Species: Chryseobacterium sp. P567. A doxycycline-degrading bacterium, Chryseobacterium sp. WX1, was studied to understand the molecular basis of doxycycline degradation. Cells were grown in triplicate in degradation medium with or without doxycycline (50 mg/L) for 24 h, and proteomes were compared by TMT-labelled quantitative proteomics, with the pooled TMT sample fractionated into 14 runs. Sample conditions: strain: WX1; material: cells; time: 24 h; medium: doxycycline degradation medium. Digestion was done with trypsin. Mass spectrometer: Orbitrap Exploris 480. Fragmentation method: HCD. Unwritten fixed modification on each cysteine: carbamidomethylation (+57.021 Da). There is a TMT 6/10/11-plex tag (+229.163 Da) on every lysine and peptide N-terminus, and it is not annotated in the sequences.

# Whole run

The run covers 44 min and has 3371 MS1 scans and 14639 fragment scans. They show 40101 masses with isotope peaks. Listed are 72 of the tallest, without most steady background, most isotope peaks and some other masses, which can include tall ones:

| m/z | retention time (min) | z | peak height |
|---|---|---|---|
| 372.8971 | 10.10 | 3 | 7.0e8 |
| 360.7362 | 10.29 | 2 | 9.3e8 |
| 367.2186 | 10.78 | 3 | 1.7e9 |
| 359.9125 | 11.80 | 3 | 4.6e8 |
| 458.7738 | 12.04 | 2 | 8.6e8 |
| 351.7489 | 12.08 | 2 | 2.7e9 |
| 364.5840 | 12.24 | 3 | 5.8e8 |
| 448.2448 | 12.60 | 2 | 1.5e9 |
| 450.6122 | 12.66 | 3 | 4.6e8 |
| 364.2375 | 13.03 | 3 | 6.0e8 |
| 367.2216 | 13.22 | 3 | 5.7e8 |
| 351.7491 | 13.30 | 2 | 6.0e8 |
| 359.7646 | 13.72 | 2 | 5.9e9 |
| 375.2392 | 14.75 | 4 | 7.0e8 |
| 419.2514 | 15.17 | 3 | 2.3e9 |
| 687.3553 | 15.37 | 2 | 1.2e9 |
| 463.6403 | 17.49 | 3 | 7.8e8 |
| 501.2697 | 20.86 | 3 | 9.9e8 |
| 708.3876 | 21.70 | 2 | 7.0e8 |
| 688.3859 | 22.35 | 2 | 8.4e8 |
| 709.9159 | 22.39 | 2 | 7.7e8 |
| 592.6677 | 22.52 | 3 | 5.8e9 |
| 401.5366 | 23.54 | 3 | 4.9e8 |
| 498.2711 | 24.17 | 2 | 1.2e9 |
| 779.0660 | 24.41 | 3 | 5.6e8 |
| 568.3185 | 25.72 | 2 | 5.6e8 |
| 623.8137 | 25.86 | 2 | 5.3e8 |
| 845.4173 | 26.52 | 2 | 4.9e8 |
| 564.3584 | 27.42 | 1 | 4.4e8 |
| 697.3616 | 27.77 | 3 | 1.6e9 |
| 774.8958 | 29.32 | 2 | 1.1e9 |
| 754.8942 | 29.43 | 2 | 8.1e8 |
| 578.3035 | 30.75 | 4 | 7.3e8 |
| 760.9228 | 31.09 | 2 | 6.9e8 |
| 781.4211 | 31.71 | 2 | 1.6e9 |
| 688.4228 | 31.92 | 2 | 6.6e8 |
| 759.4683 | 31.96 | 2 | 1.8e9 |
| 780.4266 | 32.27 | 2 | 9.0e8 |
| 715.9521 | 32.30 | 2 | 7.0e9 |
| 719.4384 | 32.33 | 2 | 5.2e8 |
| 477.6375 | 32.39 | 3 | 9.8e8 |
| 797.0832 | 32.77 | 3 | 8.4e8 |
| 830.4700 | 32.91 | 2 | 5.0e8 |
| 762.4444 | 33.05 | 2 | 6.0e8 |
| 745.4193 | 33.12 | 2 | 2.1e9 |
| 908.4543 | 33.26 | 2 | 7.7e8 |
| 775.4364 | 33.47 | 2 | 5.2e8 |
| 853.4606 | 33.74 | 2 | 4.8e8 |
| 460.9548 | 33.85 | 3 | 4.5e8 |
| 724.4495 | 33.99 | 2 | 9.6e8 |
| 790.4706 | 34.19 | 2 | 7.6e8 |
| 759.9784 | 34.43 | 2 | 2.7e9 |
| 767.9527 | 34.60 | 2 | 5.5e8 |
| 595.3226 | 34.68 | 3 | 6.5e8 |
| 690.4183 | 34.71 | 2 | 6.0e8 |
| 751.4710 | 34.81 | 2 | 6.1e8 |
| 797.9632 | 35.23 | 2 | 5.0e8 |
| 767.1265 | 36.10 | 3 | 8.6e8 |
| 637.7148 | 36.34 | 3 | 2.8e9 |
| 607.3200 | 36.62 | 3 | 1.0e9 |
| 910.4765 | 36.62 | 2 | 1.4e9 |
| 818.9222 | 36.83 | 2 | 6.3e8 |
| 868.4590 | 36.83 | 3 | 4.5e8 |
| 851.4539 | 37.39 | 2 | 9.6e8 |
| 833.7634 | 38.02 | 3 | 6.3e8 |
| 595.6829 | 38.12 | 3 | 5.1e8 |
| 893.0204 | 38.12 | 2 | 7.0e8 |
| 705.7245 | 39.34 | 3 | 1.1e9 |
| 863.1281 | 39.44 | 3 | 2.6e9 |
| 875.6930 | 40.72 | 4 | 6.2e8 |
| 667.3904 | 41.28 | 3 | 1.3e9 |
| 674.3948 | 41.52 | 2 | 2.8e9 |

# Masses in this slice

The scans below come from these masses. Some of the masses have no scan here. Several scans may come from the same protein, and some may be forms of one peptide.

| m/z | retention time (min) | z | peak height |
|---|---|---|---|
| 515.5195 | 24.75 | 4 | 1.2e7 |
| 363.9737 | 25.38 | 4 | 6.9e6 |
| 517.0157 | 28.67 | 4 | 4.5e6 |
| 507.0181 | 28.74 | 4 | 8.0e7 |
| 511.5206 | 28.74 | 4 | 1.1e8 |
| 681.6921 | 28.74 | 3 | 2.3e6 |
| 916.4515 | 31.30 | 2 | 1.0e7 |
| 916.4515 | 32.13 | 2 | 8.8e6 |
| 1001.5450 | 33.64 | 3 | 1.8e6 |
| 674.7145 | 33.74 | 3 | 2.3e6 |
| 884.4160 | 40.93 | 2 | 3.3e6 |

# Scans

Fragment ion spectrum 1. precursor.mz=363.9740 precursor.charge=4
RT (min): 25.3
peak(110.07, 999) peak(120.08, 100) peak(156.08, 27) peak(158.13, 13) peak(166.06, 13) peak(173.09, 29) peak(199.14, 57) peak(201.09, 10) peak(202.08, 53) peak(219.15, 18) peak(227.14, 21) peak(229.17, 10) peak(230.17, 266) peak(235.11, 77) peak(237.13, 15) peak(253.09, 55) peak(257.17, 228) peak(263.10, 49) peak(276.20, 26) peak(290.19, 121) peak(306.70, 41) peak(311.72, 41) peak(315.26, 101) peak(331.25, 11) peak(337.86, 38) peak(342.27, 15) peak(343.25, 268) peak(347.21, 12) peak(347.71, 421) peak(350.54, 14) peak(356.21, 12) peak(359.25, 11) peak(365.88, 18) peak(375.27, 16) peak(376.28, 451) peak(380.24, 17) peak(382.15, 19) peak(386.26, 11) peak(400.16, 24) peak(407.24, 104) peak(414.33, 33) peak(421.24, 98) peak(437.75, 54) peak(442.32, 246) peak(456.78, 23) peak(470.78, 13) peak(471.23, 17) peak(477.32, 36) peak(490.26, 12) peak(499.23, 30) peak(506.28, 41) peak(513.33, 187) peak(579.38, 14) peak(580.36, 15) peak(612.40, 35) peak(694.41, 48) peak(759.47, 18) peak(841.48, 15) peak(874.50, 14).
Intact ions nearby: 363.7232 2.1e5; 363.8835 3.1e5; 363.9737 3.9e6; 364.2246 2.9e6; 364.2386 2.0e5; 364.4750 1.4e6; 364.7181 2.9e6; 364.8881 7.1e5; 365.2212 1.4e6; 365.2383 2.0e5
Interpreted peaks: {"376.28": "y1 +K", "513.33": "y2 +H", "257.17": "y2 2+", "612.40": "y3 +V", "306.70": "y3 2+", "759.47": "y4 +F", "380.24": "y4 2+", "874.50": "y5 +D", "437.75": "y5 2+", "506.28": "y6 2+ +H", "337.86": "y6 3+", "343.25": "b1 +I", "442.32": "b2 +V", "579.38": "b3 +H", "290.19": "b3 2+", "694.41": "b4 +D", "347.71": "b4 2+", "841.48": "b5 +F", "421.24": "b5 2+", "470.78": "b6 2+ +V", "359.25": "y1-NH3", "315.26": "a1", "414.33": "a2", "235.11": "int(DF-CO)", "237.13": "int(VH)", "253.09": "int(HD)", "263.10": "int(DF)", "400.16": "int(HDF)", "499.23": "int(VHDF)", "110.07": "immonium H", "120.08": "immonium F", "230.17": "tag ion"}
Leading candidate: IVHDFVHK
Confidence: almost certain, 99%
From: Transcriptional regulator (AOB46_08295, A0A0N0IWU1, Chryseobacterium indologenes)

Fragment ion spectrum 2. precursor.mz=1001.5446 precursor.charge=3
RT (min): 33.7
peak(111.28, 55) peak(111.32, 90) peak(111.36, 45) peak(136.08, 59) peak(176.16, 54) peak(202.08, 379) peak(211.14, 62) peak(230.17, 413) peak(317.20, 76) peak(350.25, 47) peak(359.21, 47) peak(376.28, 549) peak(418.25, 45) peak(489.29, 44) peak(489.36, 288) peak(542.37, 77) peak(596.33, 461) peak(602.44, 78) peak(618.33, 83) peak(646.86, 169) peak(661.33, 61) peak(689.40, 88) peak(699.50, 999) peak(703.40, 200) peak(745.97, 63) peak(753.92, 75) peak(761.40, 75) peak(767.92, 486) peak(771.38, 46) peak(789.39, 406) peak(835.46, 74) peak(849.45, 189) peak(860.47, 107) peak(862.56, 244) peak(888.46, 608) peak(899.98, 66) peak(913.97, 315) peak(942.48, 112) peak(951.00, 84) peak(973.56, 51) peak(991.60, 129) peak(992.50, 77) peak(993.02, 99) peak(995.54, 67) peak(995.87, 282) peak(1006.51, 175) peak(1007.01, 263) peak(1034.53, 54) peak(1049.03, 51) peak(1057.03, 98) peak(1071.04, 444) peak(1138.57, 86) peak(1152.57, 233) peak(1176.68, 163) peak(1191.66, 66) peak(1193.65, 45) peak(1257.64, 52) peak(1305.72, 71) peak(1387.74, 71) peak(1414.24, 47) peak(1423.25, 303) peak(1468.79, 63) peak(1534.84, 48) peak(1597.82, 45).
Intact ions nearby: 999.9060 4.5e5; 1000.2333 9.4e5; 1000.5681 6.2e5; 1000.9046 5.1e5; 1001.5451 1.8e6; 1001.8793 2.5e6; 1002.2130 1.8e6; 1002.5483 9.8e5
Interpreted peaks: {"376.28": "y1 +K", "489.36": "y2 +I", "602.44": "y3 +L", "699.50": "y4 +P", "350.25": "y4 2+", "862.56": "y5 +Y", "991.60": "y6 +E", "1176.68": "y8 +GQ", "1305.72": "y9 +E", "1468.79": "y10 +Y", "1597.82": "y11 +E", "317.20": "b1 +S", "418.25": "b2 +T", "489.29": "b3 +A", "618.33": "b4 +E", "1191.66": "b7 +TKD", "596.33": "b7 2+", "646.86": "b8 2+ +T", "703.40": "b9 2+ +I", "1534.84": "b10 +E", "767.92": "b10 2+", "849.45": "b11 2+ +Y", "913.97": "b12 2+ +E", "942.48": "b13 2+ +G", "1006.51": "b14 2+ +Q", "1071.04": "b15 2+ +E", "1152.57": "b16 2+ +Y", "1257.64": "b18 2+ +PL", "995.54": "precursor-H2O 3+", "995.87": "precursor-NH3 3+", "211.14": "int(PL)", "136.08": "immonium Y", "230.17": "tag ion", "1007.01": "b14 2+ M+1"}
Leading candidate: STAETKDTIEYEGQEYPLIK
Confidence: almost certain, 99%
From: Large ribosomal subunit protein bL31B (rpmE2, A0A1N7QWA3, Chryseobacterium gambrini)

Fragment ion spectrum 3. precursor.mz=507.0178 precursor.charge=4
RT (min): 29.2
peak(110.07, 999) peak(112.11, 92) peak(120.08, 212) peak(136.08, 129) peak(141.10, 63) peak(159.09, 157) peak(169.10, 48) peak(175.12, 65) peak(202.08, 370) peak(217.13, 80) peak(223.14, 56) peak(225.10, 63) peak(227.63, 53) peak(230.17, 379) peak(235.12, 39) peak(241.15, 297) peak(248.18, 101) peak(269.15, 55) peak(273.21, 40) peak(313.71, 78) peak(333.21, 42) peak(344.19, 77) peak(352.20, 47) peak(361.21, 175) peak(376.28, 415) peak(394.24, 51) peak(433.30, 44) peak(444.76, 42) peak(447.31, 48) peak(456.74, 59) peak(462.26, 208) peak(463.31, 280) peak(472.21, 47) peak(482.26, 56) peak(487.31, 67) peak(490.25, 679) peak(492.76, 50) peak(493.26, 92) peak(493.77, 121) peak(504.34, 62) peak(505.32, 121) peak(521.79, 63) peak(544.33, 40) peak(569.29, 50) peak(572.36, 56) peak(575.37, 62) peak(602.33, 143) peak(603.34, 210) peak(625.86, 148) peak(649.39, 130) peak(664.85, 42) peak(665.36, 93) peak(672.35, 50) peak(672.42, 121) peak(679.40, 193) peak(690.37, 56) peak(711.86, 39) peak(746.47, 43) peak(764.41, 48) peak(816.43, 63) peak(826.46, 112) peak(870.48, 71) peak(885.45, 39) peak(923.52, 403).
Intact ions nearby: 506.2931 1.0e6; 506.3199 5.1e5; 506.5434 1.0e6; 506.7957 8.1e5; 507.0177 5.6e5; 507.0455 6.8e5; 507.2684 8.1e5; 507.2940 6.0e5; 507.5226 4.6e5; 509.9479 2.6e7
Interpreted peaks: {"376.28": "y1 +K", "433.30": "y2 +G", "679.40": "y4 +YT[-18.0106]", "826.46": "y5 +F", "923.52": "y6 +P", "462.26": "y6 2+", "711.86": "y11 2+", "361.21": "b1 +M", "490.25": "b2 +E", "603.34": "b3 +I", "690.37": "b4 +S", "521.79": "y7-H2O 2+", "672.35": "b4-H2O", "333.21": "a1", "225.10": "int(SH)", "235.12": "int(HP)", "110.07": "immonium H", "120.08": "immonium F", "136.08": "immonium Y", "230.17": "tag ion"}
Leading candidate: MEISSTSHPFYT[-18.0106]GK
Confidence: highly likely, 85%
From: Large ribosomal subunit protein bL31B (rpmE2, A0A1N7QWA3, Chryseobacterium gambrini)

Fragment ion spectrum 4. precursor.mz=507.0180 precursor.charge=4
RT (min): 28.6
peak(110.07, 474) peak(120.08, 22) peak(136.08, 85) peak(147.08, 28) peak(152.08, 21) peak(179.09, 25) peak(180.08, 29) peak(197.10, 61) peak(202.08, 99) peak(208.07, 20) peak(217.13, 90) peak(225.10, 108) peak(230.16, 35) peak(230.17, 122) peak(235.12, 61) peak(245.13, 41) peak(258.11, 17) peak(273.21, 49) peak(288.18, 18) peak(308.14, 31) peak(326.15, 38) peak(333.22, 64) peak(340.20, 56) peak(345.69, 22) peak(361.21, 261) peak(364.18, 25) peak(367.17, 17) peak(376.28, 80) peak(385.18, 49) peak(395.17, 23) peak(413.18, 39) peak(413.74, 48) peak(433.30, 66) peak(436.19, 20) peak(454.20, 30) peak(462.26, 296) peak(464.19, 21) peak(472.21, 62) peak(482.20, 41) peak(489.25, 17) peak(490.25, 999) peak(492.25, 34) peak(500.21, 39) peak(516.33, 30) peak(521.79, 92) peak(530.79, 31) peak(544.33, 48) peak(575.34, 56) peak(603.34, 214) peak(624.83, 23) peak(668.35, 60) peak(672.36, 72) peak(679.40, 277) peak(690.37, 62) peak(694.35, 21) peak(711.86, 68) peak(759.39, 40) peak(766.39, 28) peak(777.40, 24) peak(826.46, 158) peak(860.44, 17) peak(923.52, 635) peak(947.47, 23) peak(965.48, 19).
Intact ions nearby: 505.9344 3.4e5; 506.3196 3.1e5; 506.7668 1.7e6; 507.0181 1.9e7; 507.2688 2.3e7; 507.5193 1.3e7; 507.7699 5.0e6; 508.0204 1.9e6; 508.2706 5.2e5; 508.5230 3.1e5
The same precursor as scan 3. The peaks in common include that scan's b4, y1, y2, y4, y5, y6, y6 2+ and y11 2+.
Interpreted peaks: {"376.28": "y1 +K", "433.30": "y2 +G", "516.33": "y3 +T[-18.0106]", "679.40": "y4 +Y", "340.20": "y4 2+", "826.46": "y5 +F", "413.74": "y5 2+", "923.52": "y6 +P", "462.26": "y6 2+", "530.79": "y7 2+ +H", "624.83": "y9 2+ +TS", "668.35": "y10 2+ +S", "711.86": "y11 2+ +S", "361.21": "b1 +M", "490.25": "b2 +E", "603.34": "b3 +I", "690.37": "b4 +S", "777.40": "b5 +S", "965.48": "b7 +TS", "521.79": "y7-H2O 2+", "672.36": "b4-H2O", "759.39": "b5-H2O", "860.44": "b6-H2O", "947.47": "b7-H2O", "333.22": "a1", "575.34": "a3", "197.10": "int(SH-CO)", "217.13": "int(PF-CO)", "225.10": "int(SH)", "235.12": "int(HP)", "245.13": "int(PF)", "308.14": "int(TSH-H2O)", "326.15": "int(TSH)", "413.18": "int(STSH)", "110.07": "immonium H", "120.08": "immonium F", "136.08": "immonium Y", "230.17": "tag ion"}
Leading candidate: MEISSTSHPFYT[-18.0106]GK
Confidence: highly likely, 90%
From: Large ribosomal subunit protein bL31B (rpmE2, A0A1N7QWA3, Chryseobacterium gambrini)

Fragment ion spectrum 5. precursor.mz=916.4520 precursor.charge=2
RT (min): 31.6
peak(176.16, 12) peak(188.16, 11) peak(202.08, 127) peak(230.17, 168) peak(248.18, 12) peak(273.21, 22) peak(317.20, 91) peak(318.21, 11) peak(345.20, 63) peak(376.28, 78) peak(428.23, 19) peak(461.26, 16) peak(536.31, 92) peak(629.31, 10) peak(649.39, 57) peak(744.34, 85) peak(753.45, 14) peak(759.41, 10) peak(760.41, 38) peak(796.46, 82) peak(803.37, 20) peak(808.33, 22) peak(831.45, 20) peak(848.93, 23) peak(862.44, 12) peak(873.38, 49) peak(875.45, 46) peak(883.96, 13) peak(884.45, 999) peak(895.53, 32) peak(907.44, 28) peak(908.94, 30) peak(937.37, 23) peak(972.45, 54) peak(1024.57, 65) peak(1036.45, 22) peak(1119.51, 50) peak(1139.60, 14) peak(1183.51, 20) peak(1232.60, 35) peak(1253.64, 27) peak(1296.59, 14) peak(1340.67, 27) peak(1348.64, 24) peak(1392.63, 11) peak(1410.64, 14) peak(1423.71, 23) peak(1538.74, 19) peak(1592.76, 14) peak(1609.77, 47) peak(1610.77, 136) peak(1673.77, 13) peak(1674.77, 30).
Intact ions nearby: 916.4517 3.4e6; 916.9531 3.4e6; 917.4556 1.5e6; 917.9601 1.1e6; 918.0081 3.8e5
Interpreted peaks: {"376.28": "y1 +K", "536.31": "y2 +C", "649.39": "y3 +L", "796.46": "y4 +F", "895.53": "y5 +V", "1024.57": "y6 +E", "1139.60": "y7 +D", "1253.64": "y8 +N", "1340.67": "y9 +S", "345.20": "b1 +D", "808.33": "b5", "937.37": "b6 +E", "1036.45": "b7 +V", "1183.51": "b8 +F", "1296.59": "b9 +L", "1423.71": "y10-CH4SO", "428.23": "b2-CH4SO", "629.31": "b4-CH4SO", "744.34": "b5-CH4SO", "873.38": "b6-CH4SO", "972.45": "b7-CH4SO", "1119.51": "b8-CH4SO", "1232.60": "b9-CH4SO", "1392.63": "b10-CH4SO", "317.20": "a1", "884.45": "precursor-CH4SO 2+", "907.44": "precursor-H2O 2+", "230.17": "tag ion"}
Leading candidate: DM[+15.9949]SNDEVFLCK
Confidence: almost certain, 99%
From: Large ribosomal subunit protein bL31B (rpmE2, A0A1N7QWA3, Chryseobacterium gambrini)

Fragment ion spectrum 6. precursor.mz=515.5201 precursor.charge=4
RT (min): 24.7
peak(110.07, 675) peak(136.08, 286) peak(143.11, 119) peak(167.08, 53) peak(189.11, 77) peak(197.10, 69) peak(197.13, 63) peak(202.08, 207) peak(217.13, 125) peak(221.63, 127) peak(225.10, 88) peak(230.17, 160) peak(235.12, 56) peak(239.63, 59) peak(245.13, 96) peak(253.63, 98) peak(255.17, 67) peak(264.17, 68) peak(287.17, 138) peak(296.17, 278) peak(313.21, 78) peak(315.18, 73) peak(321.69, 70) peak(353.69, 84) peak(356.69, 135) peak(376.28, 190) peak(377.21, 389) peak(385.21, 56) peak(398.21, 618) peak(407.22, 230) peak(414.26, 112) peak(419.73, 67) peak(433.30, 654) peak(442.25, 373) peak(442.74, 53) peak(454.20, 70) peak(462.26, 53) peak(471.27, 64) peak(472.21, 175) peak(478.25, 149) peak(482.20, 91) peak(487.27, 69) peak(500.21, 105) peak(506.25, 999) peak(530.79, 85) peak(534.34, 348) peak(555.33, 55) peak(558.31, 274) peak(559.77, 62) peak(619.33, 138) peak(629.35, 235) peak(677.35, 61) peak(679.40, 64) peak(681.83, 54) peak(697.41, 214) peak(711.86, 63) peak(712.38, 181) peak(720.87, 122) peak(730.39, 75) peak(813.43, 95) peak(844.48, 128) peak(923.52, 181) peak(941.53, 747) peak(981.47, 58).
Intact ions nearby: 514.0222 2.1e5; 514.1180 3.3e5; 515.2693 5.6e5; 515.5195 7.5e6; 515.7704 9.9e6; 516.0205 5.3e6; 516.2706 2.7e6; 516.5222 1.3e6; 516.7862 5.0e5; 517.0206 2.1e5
Interpreted peaks: {"376.28": "y1 +K", "433.30": "y2 +G", "534.34": "y3 +T", "697.41": "y4 +Y", "844.48": "y5 +F", "941.53": "y6 +P", "471.27": "y6 2+", "677.35": "y10 2+", "720.87": "y11 2+ +S", "377.21": "b1 +M[+15.9949]", "506.25": "b2 +E", "619.33": "b3 +I", "981.47": "b7", "559.77": "b8 2+ +H", "681.83": "b10 2+ +PF", "679.40": "y4-H2O", "923.52": "y6-H2O", "462.26": "y6-H2O 2+", "530.79": "y7-H2O 2+", "711.86": "y11-H2O 2+", "442.25": "b2-CH4SO", "555.33": "b3-CH4SO", "478.25": "a2", "197.10": "int(SH-CO)", "217.13": "int(PF-CO)", "225.10": "int(SH)", "235.12": "int(HP)", "245.13": "int(PF)", "110.07": "immonium H", "136.08": "immonium Y", "230.17": "tag ion"}
Leading candidate: M[+15.9949]EISSTSHPFYTGK
Confidence: almost certain, 99%
From: Large ribosomal subunit protein bL31B (rpmE2, A0A1N7QWA3, Chryseobacterium gambrini)

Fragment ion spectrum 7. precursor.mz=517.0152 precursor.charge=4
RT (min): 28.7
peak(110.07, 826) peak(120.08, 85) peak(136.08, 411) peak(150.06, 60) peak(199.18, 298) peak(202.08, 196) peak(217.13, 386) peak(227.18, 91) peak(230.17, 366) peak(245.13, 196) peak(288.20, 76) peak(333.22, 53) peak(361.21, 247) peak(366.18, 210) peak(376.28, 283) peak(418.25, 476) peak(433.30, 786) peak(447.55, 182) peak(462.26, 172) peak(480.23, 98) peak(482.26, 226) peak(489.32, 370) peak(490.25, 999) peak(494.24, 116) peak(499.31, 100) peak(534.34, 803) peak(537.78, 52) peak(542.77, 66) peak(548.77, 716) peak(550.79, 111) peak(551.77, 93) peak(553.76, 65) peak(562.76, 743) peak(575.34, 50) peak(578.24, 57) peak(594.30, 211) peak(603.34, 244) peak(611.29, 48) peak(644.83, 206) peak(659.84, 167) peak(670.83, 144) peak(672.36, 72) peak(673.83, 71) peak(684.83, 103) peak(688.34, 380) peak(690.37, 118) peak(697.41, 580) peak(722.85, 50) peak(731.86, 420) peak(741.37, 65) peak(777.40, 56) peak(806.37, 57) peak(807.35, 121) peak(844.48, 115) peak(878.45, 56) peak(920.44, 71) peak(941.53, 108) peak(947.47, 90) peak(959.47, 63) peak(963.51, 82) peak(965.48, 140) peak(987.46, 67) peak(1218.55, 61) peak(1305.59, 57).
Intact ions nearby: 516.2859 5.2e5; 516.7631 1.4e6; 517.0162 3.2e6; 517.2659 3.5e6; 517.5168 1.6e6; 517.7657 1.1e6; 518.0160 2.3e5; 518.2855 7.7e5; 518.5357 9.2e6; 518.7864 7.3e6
Interpreted peaks: nothing assigned
Leading candidate: none found

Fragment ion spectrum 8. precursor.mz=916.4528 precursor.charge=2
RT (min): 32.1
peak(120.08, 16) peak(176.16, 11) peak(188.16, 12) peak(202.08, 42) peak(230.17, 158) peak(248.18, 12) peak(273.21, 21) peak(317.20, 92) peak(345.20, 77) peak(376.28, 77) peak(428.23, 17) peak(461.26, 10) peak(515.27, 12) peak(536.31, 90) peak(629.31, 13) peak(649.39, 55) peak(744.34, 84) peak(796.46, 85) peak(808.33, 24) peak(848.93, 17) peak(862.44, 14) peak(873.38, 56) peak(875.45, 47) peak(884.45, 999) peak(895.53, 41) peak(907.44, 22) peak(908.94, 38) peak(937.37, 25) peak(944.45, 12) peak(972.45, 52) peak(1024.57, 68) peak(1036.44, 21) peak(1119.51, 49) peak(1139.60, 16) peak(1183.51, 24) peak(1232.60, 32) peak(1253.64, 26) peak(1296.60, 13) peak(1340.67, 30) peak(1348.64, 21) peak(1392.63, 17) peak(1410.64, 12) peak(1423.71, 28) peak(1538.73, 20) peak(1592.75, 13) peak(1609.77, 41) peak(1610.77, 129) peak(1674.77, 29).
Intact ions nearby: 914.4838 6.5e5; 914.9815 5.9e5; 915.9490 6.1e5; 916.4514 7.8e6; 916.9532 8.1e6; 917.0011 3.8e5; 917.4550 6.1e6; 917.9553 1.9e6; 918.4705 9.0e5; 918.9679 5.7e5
The same precursor as scan 5. Recurring here: that scan's y2, y3, y4, y5, y6, y7, y8 and y9.
Interpreted peaks: {"376.28": "y1 +K", "536.31": "y2 +C", "649.39": "y3 +L", "796.46": "y4 +F", "895.53": "y5 +V", "1024.57": "y6 +E", "1139.60": "y7 +D", "1253.64": "y8 +N", "1340.67": "y9 +S", "345.20": "b1 +D", "808.33": "b5", "937.37": "b6 +E", "1036.44": "b7 +V", "1183.51": "b8 +F", "1296.60": "b9 +L", "1423.71": "y10-CH4SO", "428.23": "b2-CH4SO", "515.27": "b3-CH4SO", "629.31": "b4-CH4SO", "744.34": "b5-CH4SO", "873.38": "b6-CH4SO", "972.45": "b7-CH4SO", "1119.51": "b8-CH4SO", "1232.60": "b9-CH4SO", "1392.63": "b10-CH4SO", "317.20": "a1", "884.45": "precursor-CH4SO 2+", "907.44": "precursor-H2O 2+", "120.08": "immonium F", "230.17": "tag ion"}
Leading candidate: DM[+15.9949]SNDEVFLCK
Confidence: almost certain, 99%
From: Large ribosomal subunit protein bL31B (rpmE2, A0A1N7QWA3, Chryseobacterium gambrini)

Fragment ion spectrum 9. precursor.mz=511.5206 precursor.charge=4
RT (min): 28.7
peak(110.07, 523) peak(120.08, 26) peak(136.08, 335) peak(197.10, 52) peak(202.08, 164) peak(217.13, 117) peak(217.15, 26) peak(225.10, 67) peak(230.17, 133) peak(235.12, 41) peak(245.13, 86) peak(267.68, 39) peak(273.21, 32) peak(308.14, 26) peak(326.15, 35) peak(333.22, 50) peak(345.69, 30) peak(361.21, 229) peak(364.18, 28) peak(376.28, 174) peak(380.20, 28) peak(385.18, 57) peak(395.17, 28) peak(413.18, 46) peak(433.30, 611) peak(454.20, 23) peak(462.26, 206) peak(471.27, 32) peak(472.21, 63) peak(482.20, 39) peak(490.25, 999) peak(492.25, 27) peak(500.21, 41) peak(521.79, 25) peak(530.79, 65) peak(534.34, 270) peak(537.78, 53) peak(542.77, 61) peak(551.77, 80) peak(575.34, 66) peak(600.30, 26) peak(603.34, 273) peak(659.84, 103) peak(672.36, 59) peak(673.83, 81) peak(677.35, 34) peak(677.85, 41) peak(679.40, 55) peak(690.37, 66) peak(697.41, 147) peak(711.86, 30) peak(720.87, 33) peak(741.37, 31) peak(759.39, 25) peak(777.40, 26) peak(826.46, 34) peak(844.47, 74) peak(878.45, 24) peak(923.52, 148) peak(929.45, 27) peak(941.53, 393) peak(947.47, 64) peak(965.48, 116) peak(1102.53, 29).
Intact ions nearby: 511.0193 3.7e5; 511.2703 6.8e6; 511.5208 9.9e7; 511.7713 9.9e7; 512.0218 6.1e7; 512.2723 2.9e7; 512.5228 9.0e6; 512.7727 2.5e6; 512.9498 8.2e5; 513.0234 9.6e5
Relative to scan 6, this peptide measures about 16.00 Da lighter. Shared peaks include scan 6's y2, y3, y4, y5, y6, y6 2+, y10 2+ and y11 2+. Moved by the same mass, divided by the ion's charge: scan 6's b1 to 361.21, b2 to 490.25, b3 to 603.34, b7 to 965.48, b8 2+ to 551.77.
Interpreted peaks: {"376.28": "y1 +K", "433.30": "y2 +G", "217.15": "y2 2+", "534.34": "y3 +T", "267.68": "y3 2+", "697.41": "y4 +Y", "844.47": "y5 +F", "941.53": "y6 +P", "471.27": "y6 2+", "677.35": "y10 2+", "720.87": "y11 2+ +S", "361.21": "b1 +M", "490.25": "b2 +E", "603.34": "b3 +I", "690.37": "b4 +S", "777.40": "b5 +S", "878.45": "b6 +T", "965.48": "b7 +S", "1102.53": "b8 +H", "551.77": "b8 2+", "600.30": "b9 2+ +P", "673.83": "b10 2+ +F", "679.40": "y4-H2O", "826.46": "y5-H2O", "923.52": "y6-H2O", "530.79": "y7-H2O 2+", "711.86": "y11-H2O 2+", "672.36": "b4-H2O", "759.39": "b5-H2O", "947.47": "b7-H2O", "542.77": "b8-H2O 2+", "333.22": "a1", "462.26": "a2", "575.34": "a3", "197.10": "int(SH-CO)", "217.13": "int(PF-CO)", "225.10": "int(SH)", "235.12": "int(HP)", "245.13": "int(PF)", "308.14": "int(TSH-H2O)", "326.15": "int(TSH)", "413.18": "int(STSH)", "110.07": "immonium H", "120.08": "immonium F", "136.08": "immonium Y", "230.17": "tag ion", "677.85": "y10 2+ M+1"}
Leading candidate: MEISSTSHPFYTGK
Confidence: almost certain, 99%
From: Large ribosomal subunit protein bL31B (rpmE2, A0A1N7QWA3, Chryseobacterium gambrini)

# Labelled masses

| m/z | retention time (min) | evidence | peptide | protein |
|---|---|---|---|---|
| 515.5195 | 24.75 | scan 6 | M[+15.9949]EISSTSHPFYTGK | rpmE2 |
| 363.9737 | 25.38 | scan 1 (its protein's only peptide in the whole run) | IVHDFVHK | Transcriptional regulator (A0A0N0IWU1) (rests on one peptide) |
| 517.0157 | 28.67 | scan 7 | no label | - |
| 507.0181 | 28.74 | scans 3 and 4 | MEISSTSHPFYT[-18.0106]GK | rpmE2 |
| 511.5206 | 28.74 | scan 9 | MEISSTSHPFYTGK | rpmE2 |
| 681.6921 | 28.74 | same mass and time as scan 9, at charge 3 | MEISSTSHPFYTGK | rpmE2 |
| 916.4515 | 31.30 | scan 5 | DM[+15.9949]SNDEVFLCK | rpmE2 |
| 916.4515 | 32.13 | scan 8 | DM[+15.9949]SNDEVFLCK | rpmE2 |
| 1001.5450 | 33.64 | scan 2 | STAETKDTIEYEGQEYPLIK | rpmE2 |
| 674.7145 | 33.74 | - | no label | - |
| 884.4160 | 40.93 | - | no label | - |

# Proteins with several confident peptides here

- Scans 2, 3, 4, 5, 6, 8 and 9: 3 peptides of Large ribosomal subunit protein bL31B (rpmE2, A0A1N7QWA3, Chryseobacterium gambrini). These scans cover residues 17-61 of its 83 residues.